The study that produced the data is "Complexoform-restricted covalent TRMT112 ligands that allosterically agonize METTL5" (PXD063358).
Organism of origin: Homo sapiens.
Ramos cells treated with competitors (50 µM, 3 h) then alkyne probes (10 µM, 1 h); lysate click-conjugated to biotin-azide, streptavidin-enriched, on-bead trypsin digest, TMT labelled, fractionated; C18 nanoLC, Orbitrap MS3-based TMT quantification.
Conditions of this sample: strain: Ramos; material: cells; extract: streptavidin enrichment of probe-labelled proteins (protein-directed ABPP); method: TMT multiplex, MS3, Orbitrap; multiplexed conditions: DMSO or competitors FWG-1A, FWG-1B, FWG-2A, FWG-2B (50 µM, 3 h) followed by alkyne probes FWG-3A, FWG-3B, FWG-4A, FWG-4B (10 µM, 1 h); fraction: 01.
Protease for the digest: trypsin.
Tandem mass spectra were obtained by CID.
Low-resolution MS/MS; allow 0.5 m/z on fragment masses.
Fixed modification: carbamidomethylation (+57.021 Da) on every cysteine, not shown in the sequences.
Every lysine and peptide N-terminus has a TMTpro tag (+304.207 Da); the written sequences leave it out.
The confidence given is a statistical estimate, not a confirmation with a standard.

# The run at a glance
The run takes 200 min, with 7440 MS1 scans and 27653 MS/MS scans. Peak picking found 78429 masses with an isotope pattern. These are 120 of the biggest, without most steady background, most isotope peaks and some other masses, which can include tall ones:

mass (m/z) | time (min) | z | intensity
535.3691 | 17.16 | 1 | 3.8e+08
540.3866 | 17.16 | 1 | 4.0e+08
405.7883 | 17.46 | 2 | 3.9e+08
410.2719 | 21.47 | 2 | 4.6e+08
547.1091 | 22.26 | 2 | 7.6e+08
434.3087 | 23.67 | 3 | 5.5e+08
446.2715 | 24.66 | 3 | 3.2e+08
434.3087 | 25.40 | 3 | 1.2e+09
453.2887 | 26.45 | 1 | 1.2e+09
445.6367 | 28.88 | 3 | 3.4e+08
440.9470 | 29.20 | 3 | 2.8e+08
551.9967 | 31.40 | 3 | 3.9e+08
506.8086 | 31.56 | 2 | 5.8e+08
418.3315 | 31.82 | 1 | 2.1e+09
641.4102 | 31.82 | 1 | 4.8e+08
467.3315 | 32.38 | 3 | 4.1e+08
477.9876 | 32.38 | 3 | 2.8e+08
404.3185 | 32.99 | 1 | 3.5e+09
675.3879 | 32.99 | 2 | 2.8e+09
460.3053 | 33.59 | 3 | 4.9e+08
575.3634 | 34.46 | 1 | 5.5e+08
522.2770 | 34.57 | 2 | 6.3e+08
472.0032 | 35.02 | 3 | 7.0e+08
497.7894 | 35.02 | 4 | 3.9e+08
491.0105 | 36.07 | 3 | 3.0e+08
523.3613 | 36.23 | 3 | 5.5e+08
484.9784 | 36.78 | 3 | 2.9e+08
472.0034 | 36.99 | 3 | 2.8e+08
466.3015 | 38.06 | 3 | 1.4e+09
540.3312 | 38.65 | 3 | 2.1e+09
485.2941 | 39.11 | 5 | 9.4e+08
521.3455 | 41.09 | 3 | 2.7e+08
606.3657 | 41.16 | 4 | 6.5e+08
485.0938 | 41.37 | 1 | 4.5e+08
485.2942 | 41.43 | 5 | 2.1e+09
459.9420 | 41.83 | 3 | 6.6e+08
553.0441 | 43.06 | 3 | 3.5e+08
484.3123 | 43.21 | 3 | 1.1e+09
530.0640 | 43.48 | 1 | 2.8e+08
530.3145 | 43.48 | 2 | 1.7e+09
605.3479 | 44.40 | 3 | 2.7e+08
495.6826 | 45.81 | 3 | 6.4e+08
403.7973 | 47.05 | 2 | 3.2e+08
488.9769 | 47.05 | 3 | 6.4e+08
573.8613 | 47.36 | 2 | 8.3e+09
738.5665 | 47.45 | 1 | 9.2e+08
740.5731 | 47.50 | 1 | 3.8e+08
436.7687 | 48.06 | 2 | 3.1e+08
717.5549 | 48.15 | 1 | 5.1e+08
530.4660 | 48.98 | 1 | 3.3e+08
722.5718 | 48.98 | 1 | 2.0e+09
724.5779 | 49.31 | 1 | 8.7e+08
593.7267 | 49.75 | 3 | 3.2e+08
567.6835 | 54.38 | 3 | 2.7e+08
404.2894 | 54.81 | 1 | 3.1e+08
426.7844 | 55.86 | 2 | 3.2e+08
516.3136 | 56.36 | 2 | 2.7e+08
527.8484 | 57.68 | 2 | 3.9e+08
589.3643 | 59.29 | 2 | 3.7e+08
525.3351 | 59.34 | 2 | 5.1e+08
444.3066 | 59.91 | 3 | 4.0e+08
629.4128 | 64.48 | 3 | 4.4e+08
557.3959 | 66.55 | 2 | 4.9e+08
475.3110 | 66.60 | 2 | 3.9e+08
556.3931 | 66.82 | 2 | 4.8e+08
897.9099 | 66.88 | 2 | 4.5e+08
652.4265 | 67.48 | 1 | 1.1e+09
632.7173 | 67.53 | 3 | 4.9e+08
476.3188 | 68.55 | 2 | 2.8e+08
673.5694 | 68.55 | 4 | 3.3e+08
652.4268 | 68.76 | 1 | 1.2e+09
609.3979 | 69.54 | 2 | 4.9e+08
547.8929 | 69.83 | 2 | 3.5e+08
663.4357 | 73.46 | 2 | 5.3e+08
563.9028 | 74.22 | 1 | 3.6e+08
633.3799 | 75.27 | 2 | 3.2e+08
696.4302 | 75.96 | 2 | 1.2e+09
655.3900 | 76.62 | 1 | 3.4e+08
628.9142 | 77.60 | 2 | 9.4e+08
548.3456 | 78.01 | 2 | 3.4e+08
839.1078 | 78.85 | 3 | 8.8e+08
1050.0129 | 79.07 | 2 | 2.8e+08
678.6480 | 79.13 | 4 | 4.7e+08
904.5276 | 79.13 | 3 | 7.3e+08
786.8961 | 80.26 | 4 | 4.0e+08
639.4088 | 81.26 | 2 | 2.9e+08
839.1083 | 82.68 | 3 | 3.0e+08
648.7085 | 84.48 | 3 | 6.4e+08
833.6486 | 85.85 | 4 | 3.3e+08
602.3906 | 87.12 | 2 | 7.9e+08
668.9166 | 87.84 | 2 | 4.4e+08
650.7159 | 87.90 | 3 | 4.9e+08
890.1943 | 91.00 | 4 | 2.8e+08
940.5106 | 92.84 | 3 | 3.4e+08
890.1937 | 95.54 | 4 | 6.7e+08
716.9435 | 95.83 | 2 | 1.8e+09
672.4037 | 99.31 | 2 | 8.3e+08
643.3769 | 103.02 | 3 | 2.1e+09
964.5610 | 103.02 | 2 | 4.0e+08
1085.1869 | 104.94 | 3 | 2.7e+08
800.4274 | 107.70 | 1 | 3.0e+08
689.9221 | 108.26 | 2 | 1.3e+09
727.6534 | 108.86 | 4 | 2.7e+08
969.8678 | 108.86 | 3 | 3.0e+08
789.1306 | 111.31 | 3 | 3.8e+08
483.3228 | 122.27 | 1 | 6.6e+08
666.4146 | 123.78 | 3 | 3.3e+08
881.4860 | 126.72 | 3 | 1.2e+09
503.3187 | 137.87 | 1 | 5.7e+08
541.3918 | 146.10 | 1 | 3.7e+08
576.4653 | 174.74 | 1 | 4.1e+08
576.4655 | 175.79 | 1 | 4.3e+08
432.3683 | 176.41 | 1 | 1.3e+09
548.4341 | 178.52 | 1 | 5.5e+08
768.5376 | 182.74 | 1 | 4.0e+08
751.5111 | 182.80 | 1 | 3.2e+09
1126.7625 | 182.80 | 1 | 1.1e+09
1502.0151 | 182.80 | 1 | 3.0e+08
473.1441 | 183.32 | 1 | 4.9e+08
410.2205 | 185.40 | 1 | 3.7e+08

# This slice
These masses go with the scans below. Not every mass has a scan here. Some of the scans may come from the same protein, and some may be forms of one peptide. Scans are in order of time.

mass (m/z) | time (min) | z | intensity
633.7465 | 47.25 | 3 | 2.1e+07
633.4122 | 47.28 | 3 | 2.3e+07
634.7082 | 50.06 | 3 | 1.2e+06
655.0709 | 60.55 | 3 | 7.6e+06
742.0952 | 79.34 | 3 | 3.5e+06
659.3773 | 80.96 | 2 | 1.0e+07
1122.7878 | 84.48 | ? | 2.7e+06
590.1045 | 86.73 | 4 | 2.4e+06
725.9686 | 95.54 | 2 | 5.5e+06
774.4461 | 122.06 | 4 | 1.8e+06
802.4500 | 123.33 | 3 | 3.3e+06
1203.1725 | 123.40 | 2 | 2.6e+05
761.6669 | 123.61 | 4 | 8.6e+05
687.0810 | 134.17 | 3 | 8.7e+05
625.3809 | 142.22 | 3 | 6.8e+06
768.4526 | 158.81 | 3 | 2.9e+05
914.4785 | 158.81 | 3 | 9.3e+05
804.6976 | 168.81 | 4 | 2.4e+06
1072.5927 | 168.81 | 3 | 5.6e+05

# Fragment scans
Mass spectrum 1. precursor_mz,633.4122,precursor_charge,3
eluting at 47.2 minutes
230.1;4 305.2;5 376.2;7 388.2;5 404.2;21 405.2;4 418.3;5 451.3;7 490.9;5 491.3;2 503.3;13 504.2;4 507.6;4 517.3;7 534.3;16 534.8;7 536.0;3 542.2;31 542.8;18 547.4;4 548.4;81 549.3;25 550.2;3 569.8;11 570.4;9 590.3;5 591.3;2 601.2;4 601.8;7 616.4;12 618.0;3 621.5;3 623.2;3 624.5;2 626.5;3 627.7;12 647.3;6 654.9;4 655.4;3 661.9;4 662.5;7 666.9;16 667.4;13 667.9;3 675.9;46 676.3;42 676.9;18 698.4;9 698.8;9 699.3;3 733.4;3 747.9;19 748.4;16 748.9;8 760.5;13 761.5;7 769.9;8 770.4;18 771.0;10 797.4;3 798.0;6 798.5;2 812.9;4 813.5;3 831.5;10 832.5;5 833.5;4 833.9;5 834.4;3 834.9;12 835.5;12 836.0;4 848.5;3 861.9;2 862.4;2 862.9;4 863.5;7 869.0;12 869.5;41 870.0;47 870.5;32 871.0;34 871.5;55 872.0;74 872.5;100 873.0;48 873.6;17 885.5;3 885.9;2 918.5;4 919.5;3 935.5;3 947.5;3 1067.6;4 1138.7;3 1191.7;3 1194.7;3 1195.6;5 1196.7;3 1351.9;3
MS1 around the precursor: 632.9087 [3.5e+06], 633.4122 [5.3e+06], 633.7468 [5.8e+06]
Labelled peaks: 451.3 is y1 +K, 548.4 is y2 +P, 1067.6 is y4 +SK, 534.3 is y4++, 1138.7 is y5 +A, 569.8 is y5++, 626.5 is y6++ +I, 654.9 is y7++ +G, 698.8 is y8++ +S, 747.9 is y9++ +V, 404.2 is b1 +V, 503.3 is b2 +V, 590.3 is b3 +S, 647.3 is b4 +G, 760.5 is b5 +I, 831.5 is b6 +A, 918.5 is b7 +S, 675.9 is b8++ +K, 666.9 is b8-H2O++, 376.2 is a1, 627.7 is parent-H2O+++, 405.2 is b1 M+1, 504.2 is b2 M+1, 549.3 is y2 M+1, 591.3 is b3 M+1, 761.5 is b5 M+1, 832.5 is b6 M+1
Hits:
- VVSGIASKPK, 0.99
Source protein: Disks large-associated protein 5 (DLGAP5, Q15398)

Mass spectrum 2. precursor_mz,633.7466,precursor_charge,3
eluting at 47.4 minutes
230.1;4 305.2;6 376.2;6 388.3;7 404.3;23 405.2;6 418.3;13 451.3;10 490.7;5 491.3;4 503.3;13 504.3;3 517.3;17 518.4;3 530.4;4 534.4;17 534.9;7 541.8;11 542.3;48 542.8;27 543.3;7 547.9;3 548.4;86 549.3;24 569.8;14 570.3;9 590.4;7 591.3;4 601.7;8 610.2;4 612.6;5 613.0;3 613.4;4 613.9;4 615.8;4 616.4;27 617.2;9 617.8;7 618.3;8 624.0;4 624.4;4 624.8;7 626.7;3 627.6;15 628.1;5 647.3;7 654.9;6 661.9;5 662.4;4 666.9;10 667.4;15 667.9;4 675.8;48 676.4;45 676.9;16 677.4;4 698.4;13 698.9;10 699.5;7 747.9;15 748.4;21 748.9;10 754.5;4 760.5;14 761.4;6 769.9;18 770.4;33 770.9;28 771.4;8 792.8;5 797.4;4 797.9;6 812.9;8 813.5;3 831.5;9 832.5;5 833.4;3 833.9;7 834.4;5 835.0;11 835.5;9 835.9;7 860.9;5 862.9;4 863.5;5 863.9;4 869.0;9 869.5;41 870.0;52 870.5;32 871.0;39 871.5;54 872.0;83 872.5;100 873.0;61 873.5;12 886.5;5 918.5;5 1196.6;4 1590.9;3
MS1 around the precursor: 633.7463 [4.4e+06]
Labelled peaks: 451.3 is y1 +K, 548.4 is y2 +P, 534.4 is y4++ +SK, 569.8 is y5++ +A, 626.7 is y6++ +I, 418.3 is y6+++, 654.9 is y7++ +G, 698.4 is y8++ +S, 748.4 is y9++ +V, 404.3 is b1 +V, 503.3 is b2 +V, 590.4 is b3 +S, 647.3 is b4 +G, 760.5 is b5 +I, 831.5 is b6 +A, 918.5 is b7 +S, 675.8 is b8++ +K, 530.4 is y2-H2O, 666.9 is b8-H2O++, 376.2 is a1, 627.6 is parent-H2O+++, 405.2 is b1 M+1, 504.3 is b2 M+1, 549.3 is y2 M+1, 761.4 is b5 M+1, 832.5 is b6 M+1
Hits:
- VVSGIASKPK picked at isotope +1, 0.99
Source protein: Disks large-associated protein 5 (DLGAP5, Q15398)

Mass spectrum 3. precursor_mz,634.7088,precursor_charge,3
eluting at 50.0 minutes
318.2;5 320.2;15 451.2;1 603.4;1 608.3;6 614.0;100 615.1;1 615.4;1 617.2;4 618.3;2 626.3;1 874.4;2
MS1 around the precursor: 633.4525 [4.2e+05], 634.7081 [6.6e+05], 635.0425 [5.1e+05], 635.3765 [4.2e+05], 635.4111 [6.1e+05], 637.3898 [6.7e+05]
Labelled peaks: none
Hits: unassigned

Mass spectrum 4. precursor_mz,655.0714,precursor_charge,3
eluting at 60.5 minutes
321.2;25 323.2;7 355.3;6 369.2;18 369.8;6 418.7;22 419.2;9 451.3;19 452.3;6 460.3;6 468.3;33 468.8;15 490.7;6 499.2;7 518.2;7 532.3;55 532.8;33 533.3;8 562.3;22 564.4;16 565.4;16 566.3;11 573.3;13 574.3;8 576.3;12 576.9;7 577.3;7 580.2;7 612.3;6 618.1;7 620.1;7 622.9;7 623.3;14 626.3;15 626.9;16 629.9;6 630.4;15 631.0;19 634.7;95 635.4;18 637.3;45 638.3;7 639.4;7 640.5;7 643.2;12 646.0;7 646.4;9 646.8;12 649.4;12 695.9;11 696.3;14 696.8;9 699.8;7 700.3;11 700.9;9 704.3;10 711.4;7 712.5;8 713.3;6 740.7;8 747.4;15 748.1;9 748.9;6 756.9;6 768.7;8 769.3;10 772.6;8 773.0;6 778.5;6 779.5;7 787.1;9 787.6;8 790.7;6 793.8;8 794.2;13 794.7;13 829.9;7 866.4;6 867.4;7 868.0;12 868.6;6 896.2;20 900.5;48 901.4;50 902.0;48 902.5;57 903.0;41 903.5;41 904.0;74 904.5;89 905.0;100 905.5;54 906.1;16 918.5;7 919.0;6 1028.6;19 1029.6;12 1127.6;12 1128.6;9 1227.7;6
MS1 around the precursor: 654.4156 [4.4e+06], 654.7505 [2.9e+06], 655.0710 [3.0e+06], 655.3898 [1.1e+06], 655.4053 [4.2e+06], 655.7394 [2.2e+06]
Labelled peaks: 573.3 is y5, 704.3 is y6 +M, 900.5 is y8 +PV, 1028.6 is y9 +Q, 1127.6 is y10 +V, 564.4 is y10++, 369.2 is b1++ +K, 418.7 is b2++ +V, 468.3 is b3++ +V, 532.3 is b4++ +Q, 630.4 is b6++ +PV, 696.3 is b7++ +M, 649.4 is parent-H2O+++, 1029.6 is y9 M+1, 1128.6 is y10 M+1
Hits:
- KVVQPVMPTSLR, 0.90
Source protein: Disks large-associated protein 5 (DLGAP5, Q15398)

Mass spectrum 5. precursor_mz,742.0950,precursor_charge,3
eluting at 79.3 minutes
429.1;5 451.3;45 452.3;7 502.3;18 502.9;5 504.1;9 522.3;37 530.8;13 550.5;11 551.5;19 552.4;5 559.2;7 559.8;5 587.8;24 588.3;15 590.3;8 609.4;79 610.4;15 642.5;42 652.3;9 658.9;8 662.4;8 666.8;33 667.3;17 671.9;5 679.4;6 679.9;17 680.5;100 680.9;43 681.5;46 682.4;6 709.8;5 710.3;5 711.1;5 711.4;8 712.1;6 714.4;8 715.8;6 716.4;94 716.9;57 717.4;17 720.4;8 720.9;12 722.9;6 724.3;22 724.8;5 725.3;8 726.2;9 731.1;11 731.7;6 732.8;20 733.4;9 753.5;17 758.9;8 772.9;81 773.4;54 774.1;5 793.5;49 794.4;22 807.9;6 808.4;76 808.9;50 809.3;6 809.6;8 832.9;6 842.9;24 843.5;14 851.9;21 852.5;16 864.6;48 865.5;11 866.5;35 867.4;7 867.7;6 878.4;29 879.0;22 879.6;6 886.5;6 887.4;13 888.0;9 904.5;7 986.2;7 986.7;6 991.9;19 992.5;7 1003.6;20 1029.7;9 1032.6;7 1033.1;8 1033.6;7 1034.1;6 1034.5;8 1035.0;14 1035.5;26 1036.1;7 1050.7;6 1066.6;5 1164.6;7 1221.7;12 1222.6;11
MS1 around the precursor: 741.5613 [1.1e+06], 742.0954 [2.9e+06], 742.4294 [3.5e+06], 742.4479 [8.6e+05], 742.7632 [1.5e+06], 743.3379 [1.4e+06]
Labelled peaks: 451.3 is y1 +K, 522.3 is y2 +A, 609.4 is y3 +S, 680.5 is y4 +A, 793.5 is y5 +L, 864.6 is y6 +A, 1050.7 is y7 +W, 1164.6 is y9 +GG, 1221.7 is y10 +G, 679.9 is y11++ +H, 590.3 is b3 +SVV, 753.5 is b4 +Y, 866.5 is b5 +I, 1003.6 is b6 +H, 502.3 is b6++, 530.8 is b7++ +G, 587.8 is b9++ +GG, 680.9 is b10++ +W, 716.4 is b11++ +A, 772.9 is b12++ +L, 808.4 is b13++ +A, 851.9 is b14++ +S, 887.4 is b15++ +A, 662.4 is y4-H2O, 1033.6 is y7-NH3, 550.5 is b8-H2O++, 452.3 is y1 M+1, 610.4 is y3 M+1, 794.4 is y5 M+1, 865.5 is y6 M+1, 867.4 is b5 M+1, 1222.6 is y10 M+1
Hits:
- SVVYIHGGGWALASAK, 0.99
Source protein: Neutral cholesterol ester hydrolase 1 (NCEH1, Q6PIU2)

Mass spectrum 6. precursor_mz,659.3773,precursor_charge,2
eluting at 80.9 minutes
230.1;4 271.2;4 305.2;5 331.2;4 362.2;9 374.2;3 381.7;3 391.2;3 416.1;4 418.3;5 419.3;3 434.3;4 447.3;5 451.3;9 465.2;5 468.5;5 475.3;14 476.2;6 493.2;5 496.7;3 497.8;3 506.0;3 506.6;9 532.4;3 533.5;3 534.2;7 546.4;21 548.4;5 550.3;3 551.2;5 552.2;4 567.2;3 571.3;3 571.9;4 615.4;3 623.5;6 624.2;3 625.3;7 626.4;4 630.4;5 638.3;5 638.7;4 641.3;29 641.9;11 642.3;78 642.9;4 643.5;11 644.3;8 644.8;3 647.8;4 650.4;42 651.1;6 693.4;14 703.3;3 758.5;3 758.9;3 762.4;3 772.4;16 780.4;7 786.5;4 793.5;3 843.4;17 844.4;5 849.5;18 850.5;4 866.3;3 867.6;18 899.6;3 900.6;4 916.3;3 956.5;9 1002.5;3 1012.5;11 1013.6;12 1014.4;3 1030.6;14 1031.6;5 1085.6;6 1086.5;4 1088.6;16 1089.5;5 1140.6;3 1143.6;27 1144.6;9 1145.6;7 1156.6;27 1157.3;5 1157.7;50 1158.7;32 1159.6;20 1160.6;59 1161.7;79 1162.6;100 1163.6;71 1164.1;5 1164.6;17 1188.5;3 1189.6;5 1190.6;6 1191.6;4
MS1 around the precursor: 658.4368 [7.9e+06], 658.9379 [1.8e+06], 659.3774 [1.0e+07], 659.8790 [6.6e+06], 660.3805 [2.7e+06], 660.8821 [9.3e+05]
Labelled peaks: 451.3 is y3 +YLR, 625.3 is y5 +SS, 772.4 is y6 +F, 843.4 is y7 +A, 956.5 is y8 +L, 362.2 is b1 +G, 475.3 is b2 +L, 546.4 is b3 +A, 693.4 is b4 +F, 780.4 is b5 +S, 867.6 is b6 +S, 1030.6 is b7 +Y, 1143.6 is b8 +L, 271.2 is y2-NH3, 762.4 is b5-H2O, 849.5 is b6-H2O, 1012.5 is b7-H2O, 447.3 is a2, 650.4 is parent-H2O++, 476.2 is b2 M+1, 844.4 is y7 M+1, 850.5 is b6-H2O M+1, 1031.6 is b7 M+1, 1144.6 is b8 M+1
Hits:
- GLAFSSYLR, 0.99
Source protein: E3 ubiquitin-protein ligase RFWD3 (RFWD3, Q6PCD5)

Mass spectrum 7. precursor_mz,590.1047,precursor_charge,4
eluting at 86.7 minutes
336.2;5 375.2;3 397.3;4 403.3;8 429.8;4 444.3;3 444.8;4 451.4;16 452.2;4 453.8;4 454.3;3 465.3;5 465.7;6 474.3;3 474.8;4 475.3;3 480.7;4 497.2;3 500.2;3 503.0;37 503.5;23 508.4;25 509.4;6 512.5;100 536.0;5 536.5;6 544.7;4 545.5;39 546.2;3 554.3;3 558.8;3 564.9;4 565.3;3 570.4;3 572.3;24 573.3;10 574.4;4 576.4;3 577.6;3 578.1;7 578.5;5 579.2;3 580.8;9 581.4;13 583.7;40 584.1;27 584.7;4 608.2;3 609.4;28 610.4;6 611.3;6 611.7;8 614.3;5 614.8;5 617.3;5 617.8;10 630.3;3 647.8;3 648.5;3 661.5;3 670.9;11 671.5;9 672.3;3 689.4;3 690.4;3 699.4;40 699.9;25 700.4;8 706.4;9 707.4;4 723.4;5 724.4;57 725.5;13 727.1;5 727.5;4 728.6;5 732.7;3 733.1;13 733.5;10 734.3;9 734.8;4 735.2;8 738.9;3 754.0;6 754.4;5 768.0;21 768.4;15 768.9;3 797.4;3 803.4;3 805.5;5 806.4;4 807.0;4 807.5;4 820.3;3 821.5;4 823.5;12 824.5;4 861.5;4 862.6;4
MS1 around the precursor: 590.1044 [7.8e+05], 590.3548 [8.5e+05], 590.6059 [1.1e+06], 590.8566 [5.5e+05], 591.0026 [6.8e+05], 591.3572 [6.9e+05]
Labelled peaks: 451.4 is y1 +K, 508.4 is y2 +G, 609.4 is y3 +T, 724.4 is y4 +D, 823.5 is y5 +V, 670.9 is b9++, 699.4 is b10++ +G, 768.0 is b11++ +H, 512.5 is b11+++, 545.5 is b12+++ +V, 583.7 is b13+++ +D, 706.4 is y4-H2O, 452.2 is y1 M+1, 610.4 is y3 M+1, 824.5 is y5 M+1
Hits:
- LRAPIICVLGHVDTGK, 0.99
Source protein: Eukaryotic translation initiation factor 5B (EIF5B, O60841)

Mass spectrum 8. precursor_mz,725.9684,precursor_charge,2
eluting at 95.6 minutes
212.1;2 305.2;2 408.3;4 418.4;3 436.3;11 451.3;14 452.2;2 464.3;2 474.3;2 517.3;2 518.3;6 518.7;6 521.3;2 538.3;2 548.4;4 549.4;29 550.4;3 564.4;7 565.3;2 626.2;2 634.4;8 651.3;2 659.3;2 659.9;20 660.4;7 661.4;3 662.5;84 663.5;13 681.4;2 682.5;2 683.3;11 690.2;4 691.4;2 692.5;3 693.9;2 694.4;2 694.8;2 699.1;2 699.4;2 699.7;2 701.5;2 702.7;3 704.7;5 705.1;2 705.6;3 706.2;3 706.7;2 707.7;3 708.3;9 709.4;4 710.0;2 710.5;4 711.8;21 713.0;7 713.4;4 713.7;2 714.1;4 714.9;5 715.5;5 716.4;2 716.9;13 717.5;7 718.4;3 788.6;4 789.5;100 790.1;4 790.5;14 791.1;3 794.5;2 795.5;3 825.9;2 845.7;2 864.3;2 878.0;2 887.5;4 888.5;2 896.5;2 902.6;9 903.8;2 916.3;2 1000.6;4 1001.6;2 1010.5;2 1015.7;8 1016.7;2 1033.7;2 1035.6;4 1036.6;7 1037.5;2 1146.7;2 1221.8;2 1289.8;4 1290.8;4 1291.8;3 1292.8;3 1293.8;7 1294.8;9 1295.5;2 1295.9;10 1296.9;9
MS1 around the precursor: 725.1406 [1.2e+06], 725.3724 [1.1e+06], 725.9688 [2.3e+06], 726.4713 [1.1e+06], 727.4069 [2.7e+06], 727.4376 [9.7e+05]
Labelled peaks: 451.3 is y1 +K, 564.4 is y2 +L, 692.5 is y3 +Q, 789.5 is y4 +P, 902.6 is y5 +I, 1015.7 is y6 +L, 436.3 is b1 +M, 549.4 is b2 +L, 662.5 is b3 +I, 887.5 is b5 +PQ, 1000.6 is b6 +L, 408.3 is a1, 634.4 is a3, 716.9 is parent-H2O++, 452.2 is y1 M+1, 550.4 is b2 M+1, 565.3 is y2 M+1, 663.5 is b3 M+1, 888.5 is b5 M+1, 903.8 is y5 M+1, 1001.6 is b6 M+1, 1016.7 is y6 M+1
Hits:
- MLIPQLK, 0.99
Source protein: Mediator of RNA polymerase II transcription subunit 29 (MED29, Q9NX70)

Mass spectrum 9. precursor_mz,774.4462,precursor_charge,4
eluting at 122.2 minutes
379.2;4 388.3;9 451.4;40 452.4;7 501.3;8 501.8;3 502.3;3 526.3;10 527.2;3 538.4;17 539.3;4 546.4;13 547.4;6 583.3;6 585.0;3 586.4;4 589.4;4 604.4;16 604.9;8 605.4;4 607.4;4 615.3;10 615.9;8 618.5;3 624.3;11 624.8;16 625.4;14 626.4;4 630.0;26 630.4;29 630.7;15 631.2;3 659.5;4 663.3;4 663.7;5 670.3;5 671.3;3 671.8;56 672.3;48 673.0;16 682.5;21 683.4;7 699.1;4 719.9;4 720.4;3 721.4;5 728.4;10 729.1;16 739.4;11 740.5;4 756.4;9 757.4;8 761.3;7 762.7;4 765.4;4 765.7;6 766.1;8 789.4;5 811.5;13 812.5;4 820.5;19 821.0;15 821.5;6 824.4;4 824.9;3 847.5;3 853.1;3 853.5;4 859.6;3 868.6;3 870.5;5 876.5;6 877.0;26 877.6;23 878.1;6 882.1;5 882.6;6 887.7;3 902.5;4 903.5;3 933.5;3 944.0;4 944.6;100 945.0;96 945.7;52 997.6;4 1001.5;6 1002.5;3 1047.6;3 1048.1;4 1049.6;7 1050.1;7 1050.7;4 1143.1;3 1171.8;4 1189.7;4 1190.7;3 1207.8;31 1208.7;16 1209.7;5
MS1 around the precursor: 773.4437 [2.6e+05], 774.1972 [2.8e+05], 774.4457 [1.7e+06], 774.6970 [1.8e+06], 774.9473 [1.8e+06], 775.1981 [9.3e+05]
Labelled peaks: 451.4 is y1 +K, 538.4 is y2 +S, 625.4 is y3 +S, 682.5 is y4 +G, 811.5 is y5 +E, 997.6 is y7 +SV, 1207.8 is y9 +PI, 604.4 is y9++, 820.5 is y10++ +K, 877.0 is y11++ +L, 1047.6 is y14++ +NNL, 789.4 is b4, 902.5 is b5 +I, 1001.5 is b6 +V, 501.3 is b6++, 615.3 is b8++ +NN, 671.8 is b9++ +L, 728.4 is b10++ +L, 944.6 is b11++ +K, 1049.6 is b13++ +PI, 607.4 is y3-H2O, 1189.7 is y9-H2O, 624.3 is b3-H2O, 452.4 is y1 M+1, 539.3 is y2 M+1, 626.4 is y3 M+1, 683.4 is y4 M+1, 812.5 is y5 M+1, 1002.5 is b6 M+1, 1208.7 is y9 M+1
Hits:
- SYSM[Oxidation]IVNNLLKPISVEGSSK, 0.99
Source protein: Calcyclin-binding protein (CACYBP, Q9HB71)

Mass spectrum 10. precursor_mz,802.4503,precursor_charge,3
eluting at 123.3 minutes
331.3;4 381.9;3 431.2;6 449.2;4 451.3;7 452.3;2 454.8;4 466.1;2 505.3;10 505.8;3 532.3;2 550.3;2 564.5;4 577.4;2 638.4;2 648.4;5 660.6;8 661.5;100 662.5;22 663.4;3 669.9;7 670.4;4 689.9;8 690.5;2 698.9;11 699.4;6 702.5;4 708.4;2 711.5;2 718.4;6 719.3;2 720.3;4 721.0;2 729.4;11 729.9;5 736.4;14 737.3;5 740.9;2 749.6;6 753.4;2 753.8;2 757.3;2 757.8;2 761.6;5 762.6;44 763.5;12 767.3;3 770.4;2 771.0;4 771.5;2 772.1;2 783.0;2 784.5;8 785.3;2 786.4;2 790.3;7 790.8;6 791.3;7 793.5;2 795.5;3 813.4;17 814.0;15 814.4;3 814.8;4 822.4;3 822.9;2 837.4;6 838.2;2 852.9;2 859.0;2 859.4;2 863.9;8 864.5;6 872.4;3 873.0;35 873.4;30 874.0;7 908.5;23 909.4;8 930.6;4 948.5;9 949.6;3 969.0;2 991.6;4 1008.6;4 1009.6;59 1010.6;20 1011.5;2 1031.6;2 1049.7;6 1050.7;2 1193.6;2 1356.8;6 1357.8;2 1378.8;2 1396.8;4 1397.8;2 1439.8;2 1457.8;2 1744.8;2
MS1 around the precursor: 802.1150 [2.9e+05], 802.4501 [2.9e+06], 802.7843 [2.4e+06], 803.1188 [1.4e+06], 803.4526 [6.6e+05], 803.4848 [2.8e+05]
Labelled peaks: 451.3 is y1 +K, 564.5 is y2 +L, 661.5 is y3 +P, 331.3 is y3++, 762.6 is y4 +T, 381.9 is y4++, 948.5 is y5 +W, 1049.7 is y6 +T, 1396.8 is y9 +PSY, 698.9 is y9++, 749.6 is y10++ +T, 577.4 is b3 +SAN, 648.4 is b4 +A, 795.5 is b5 +F, 908.5 is b6 +L, 1009.6 is b7 +T, 505.3 is b7++, 1193.6 is b9 +PS, 1356.8 is b10 +Y, 1457.8 is b11 +T, 729.4 is b11++, 1744.8 is b13 +WT, 873.0 is b13++, 930.6 is y5-H2O, 1031.6 is y6-H2O, 1378.8 is y9-H2O, 689.9 is y9-H2O++, 991.6 is b7-H2O, 669.9 is b10-H2O++, 1439.8 is b11-H2O, 813.4 is b12-H2O++, 863.9 is b13-H2O++, 452.3 is y1 M+1, 662.5 is y3 M+1, 763.5 is y4 M+1, 909.4 is b6 M+1, 949.6 is y5 M+1, 1010.6 is b7 M+1, 1050.7 is y6 M+1, 1357.8 is b10 M+1, 1397.8 is y9 M+1
Hits:
- SANAFLTPSYTWTPLK, 0.99
Source protein: Disks large-associated protein 5 (DLGAP5, Q15398)

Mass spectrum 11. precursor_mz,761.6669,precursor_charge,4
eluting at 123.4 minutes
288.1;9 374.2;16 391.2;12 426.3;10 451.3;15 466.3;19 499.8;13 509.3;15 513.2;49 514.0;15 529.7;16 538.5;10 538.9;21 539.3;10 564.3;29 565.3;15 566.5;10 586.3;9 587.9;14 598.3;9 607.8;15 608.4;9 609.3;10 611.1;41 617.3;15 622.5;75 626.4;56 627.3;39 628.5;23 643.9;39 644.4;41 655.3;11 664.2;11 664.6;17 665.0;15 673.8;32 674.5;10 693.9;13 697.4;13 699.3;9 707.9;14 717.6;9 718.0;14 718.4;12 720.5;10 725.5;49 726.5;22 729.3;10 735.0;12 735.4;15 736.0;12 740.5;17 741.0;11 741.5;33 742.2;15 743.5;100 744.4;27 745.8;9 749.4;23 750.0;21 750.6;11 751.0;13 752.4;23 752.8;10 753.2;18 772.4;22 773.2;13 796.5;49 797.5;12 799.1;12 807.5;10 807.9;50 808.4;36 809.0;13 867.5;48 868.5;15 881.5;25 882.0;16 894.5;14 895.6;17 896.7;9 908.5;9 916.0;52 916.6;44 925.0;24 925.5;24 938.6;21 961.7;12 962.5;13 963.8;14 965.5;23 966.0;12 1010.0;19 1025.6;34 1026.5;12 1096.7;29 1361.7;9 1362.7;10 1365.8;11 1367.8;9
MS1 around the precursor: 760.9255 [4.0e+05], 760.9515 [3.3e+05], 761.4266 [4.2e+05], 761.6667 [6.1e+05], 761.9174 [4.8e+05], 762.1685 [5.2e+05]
Labelled peaks: 426.3 is y3 +HNR, 513.2 is y4 +S, 626.4 is y5 +L, 725.5 is y6 +V, 796.5 is y7 +A, 867.5 is y8 +A, 938.6 is y9 +A, 1025.6 is y10 +S, 1096.7 is y11 +A, 598.3 is y12++ +V, 611.1 is y18+++, 499.8 is b3++ +KNF, 564.3 is b4++ +E, 664.6 is b6++ +SL, 707.9 is b7++ +S, 807.9 is b9++ +EA, 881.5 is b10++ +F, 925.0 is b11++ +S, 1010.0 is b13++ +VA, 609.3 is y5-NH3, 514.0 is y4 M+1, 726.5 is y6 M+1, 797.5 is y7 M+1, 868.5 is y8 M+1, 1026.5 is y10 M+1
Hits:
- KNFESLSEAFSVASAAAVLSHNR, 0.99
Source protein: Dolichyl-diphosphooligosaccharide--protein glycosyltransferase subunit 2 (RPN2, P04844)

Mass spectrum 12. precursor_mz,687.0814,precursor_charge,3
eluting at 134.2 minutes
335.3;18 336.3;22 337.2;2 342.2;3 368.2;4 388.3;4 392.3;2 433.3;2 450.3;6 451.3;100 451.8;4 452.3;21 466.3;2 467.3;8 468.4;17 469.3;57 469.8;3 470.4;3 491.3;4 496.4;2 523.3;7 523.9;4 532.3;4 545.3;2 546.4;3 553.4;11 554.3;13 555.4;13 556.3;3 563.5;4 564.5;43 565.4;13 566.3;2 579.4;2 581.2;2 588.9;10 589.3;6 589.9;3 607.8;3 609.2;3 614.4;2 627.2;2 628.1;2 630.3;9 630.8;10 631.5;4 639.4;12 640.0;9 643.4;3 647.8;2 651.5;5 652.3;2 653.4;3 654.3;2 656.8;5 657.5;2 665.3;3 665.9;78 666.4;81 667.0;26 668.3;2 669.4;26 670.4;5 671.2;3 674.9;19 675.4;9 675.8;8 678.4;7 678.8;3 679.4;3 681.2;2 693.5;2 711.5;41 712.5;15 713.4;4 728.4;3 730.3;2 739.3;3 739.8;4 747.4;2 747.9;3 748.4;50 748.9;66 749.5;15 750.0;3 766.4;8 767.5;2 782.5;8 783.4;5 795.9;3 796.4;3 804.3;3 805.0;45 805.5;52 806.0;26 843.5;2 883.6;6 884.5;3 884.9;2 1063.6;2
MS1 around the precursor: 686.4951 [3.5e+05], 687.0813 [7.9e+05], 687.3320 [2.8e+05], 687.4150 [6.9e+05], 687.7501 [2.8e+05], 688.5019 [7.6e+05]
Labelled peaks: 451.3 is y1 +K, 564.5 is y2 +L, 711.5 is y3 +F, 782.5 is y4 +A, 883.6 is y5 +T, 491.3 is b2 +SV, 766.4 is b5 +STS, 1063.6 is b8 +PSI, 588.9 is b9++ +L, 639.4 is b10++ +T, 674.9 is b11++ +A, 748.4 is b12++ +F, 805.0 is b13++ +L, 630.3 is b10-H2O++, 665.9 is b11-H2O++, 565.4 is y2 M+1, 712.5 is y3 M+1, 767.5 is b5 M+1, 783.4 is y4 M+1, 884.5 is y5 M+1
Hits:
- SVSTSPSILTAFLK, 0.99
Source protein: G protein-regulated inducer of neurite outgrowth 3 (GPRIN3, Q6ZVF9)

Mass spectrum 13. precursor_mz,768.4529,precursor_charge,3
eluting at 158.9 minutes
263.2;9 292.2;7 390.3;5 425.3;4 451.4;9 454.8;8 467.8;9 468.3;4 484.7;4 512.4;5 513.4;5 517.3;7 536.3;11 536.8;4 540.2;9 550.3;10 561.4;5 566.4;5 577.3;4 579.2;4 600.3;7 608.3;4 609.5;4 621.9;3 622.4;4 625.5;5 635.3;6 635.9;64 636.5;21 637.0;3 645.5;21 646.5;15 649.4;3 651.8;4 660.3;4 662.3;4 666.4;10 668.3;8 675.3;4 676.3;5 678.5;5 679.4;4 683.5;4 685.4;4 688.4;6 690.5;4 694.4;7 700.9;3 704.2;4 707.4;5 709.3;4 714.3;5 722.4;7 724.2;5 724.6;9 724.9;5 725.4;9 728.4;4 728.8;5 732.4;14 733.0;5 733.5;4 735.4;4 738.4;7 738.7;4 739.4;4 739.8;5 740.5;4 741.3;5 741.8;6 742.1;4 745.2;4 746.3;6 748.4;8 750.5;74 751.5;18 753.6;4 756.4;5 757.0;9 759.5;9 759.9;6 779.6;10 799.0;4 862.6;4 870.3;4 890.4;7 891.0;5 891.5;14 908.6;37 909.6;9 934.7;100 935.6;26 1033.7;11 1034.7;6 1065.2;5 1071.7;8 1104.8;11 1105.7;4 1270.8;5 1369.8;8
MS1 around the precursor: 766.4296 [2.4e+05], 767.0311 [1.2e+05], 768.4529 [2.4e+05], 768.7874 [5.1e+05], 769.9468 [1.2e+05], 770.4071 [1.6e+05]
Labelled peaks: 425.3 is y3 +HLR, 512.4 is y4 +S, 625.5 is y5 +L, 738.4 is y6 +I, 934.7 is y8 +PV, 467.8 is y8++, 1033.7 is y9 +V, 517.3 is y9++, 1104.8 is y10 +A, 666.4 is b3 +TLF, 779.6 is b4 +L, 908.6 is b5 +E, 1071.7 is b6 +Y, 536.3 is b6++, 1270.8 is b8 +QA, 635.9 is b8++, 1369.8 is b9 +V, 1065.2 is b16++, 891.5 is b5-NH3, 909.6 is b5 M+1, 935.6 is y8 M+1, 1034.7 is y9 M+1, 1105.7 is y10 M+1
Hits:
- TLFLEYQAVPVILSHLR, 0.99
Source protein: Coiled-coil domain-containing protein 138 (CCDC138, Q96M89)

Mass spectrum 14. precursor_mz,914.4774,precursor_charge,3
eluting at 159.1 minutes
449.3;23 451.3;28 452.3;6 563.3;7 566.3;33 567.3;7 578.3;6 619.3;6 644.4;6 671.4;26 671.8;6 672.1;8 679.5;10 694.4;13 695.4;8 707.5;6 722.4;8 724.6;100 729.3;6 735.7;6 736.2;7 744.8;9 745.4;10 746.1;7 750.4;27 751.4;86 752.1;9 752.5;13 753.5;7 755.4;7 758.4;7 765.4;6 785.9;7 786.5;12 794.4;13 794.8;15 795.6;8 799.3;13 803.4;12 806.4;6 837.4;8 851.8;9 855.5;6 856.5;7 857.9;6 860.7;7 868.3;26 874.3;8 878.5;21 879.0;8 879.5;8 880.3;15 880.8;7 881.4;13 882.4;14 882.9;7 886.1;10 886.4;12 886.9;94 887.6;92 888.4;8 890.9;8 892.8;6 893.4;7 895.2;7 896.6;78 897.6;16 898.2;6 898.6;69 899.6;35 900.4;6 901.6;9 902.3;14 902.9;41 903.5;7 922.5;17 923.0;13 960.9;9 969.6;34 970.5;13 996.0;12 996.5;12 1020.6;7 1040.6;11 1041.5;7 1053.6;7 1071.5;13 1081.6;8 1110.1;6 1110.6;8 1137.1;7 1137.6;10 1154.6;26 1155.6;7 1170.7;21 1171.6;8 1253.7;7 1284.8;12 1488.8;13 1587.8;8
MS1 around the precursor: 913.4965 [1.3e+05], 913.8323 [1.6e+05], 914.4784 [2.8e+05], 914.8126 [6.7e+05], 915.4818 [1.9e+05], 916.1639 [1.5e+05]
Labelled peaks: 451.3 is y1 +K, 694.4 is y3 +QD, 751.4 is y4 +G, 898.6 is y5 +F, 969.6 is y6 +A, 1040.6 is y7 +A, 1154.6 is y8 +N, 1253.7 is y9 +V, 729.3 is y11++ +GF, 786.5 is y12++ +N, 679.5 is b3 +M[Oxidation]NL, 750.4 is b4 +A, 837.4 is b5 +S, 1071.5 is b7 +SF, 1170.7 is b8 +V, 1284.8 is b9 +N, 671.4 is b10++ +G, 1488.8 is b11 +F, 744.8 is b11++, 1587.8 is b12 +V, 794.4 is b12++, 886.9 is b14++ +NA, 922.5 is b15++ +A, 996.0 is b16++ +F, 1053.6 is b7-H2O, 566.3 is y2 or b2, 695.4 is y3 M+1, 899.6 is y5 M+1, 970.5 is y6 M+1, 1041.5 is y7 M+1, 1155.6 is y8 M+1, 1171.6 is b8 M+1
Hits:
- M[Oxidation]NLASSFVNGFVNAAFGQDK, 0.99
Source protein: 26S proteasome non-ATPase regulatory subunit 2 (PSMD2, Q13200)

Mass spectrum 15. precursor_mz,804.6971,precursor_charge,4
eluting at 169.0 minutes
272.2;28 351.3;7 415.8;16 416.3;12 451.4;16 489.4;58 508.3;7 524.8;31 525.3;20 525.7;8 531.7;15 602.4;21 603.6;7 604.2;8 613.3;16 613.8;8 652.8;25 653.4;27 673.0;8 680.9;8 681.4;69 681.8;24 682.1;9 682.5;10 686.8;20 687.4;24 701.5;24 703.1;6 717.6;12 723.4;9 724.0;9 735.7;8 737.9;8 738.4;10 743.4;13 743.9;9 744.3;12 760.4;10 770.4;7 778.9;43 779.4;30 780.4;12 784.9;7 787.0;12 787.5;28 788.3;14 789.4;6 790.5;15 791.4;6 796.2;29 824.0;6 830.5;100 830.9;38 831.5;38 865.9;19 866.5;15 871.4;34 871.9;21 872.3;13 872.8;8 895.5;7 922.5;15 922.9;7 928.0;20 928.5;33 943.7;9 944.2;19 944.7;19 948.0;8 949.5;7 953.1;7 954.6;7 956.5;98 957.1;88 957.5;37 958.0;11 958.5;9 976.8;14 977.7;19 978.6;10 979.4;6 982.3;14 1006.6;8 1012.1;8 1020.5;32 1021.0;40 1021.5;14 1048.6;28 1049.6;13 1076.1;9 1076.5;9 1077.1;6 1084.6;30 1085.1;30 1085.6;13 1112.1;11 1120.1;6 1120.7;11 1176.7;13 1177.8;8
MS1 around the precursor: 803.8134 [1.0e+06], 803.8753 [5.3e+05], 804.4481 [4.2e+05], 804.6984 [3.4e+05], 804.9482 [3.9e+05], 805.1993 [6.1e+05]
Labelled peaks: 272.2 is y2 +PR, 686.8 is y8++, 743.4 is y9++ +L, 778.9 is y10++ +A, 871.4 is y12++ +NA, 928.5 is y13++ +L, 956.5 is y14++ +G, 1021.0 is y15++ +Q, 1084.6 is y16++ +Q, 1120.1 is y17++ +A, 489.4 is b2 +AI, 602.4 is b3 +I, 701.5 is b4 +V, 351.3 is b4++, 977.7 is b6 +EF, 1048.6 is b7 +A, 1176.7 is b8 +Q, 737.9 is b11++ +QGL, 830.9 is b13++ +NA, 865.9 is b14++ +A, 922.5 is b15++ +L, 603.6 is b3 M+1, 978.6 is b6 M+1, 1049.6 is b7 M+1, 1177.8 is b8 M+1
Hits:
- AIIVEFAQQGLNAALFYENKDPR, 0.99
Source protein: Eukaryotic translation initiation factor 5B (EIF5B, O60841)

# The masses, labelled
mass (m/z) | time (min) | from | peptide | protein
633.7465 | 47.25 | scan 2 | VVSGIASKPK picked at isotope +1 | DLGAP5
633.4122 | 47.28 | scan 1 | VVSGIASKPK | DLGAP5
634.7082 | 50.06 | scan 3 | unassigned | -
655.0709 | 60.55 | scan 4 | KVVQPVMPTSLR | DLGAP5
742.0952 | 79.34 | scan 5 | SVVYIHGGGWALASAK | NCEH1
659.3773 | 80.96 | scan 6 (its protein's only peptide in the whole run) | GLAFSSYLR | RFWD3 (rests on one peptide)
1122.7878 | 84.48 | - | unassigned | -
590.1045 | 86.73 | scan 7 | LRAPIICVLGHVDTGK | EIF5B
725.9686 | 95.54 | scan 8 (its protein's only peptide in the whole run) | MLIPQLK | MED29 (rests on one peptide)
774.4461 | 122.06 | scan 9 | SYSM[Oxidation]IVNNLLKPISVEGSSK | CACYBP
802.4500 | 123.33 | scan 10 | SANAFLTPSYTWTPLK | DLGAP5
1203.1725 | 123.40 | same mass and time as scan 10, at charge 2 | SANAFLTPSYTWTPLK | DLGAP5
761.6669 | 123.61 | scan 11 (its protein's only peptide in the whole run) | KNFESLSEAFSVASAAAVLSHNR | RPN2 (rests on one peptide)
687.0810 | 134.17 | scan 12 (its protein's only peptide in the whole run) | SVSTSPSILTAFLK | GPRIN3 (rests on one peptide)
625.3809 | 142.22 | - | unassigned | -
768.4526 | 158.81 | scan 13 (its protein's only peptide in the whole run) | TLFLEYQAVPVILSHLR | CCDC138 (rests on one peptide)
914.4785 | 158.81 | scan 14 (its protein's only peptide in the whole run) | M[Oxidation]NLASSFVNGFVNAAFGQDK | PSMD2 (rests on one peptide)
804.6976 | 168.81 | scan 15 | AIIVEFAQQGLNAALFYENKDPR | EIF5B
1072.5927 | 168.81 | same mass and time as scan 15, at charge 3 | AIIVEFAQQGLNAALFYENKDPR | EIF5B

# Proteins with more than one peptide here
- Scans 1, 2, 4 and 10: 3 peptides of Disks large-associated protein 5 (DLGAP5, Q15398). These scans cover residues 193-204, 332-347 and 554-563 of its 846 residues.
- Scans 7 and 15: 2 peptides of Eukaryotic translation initiation factor 5B (EIF5B, O60841). These scans cover residues 629-644 and 793-815 of its 1220 residues.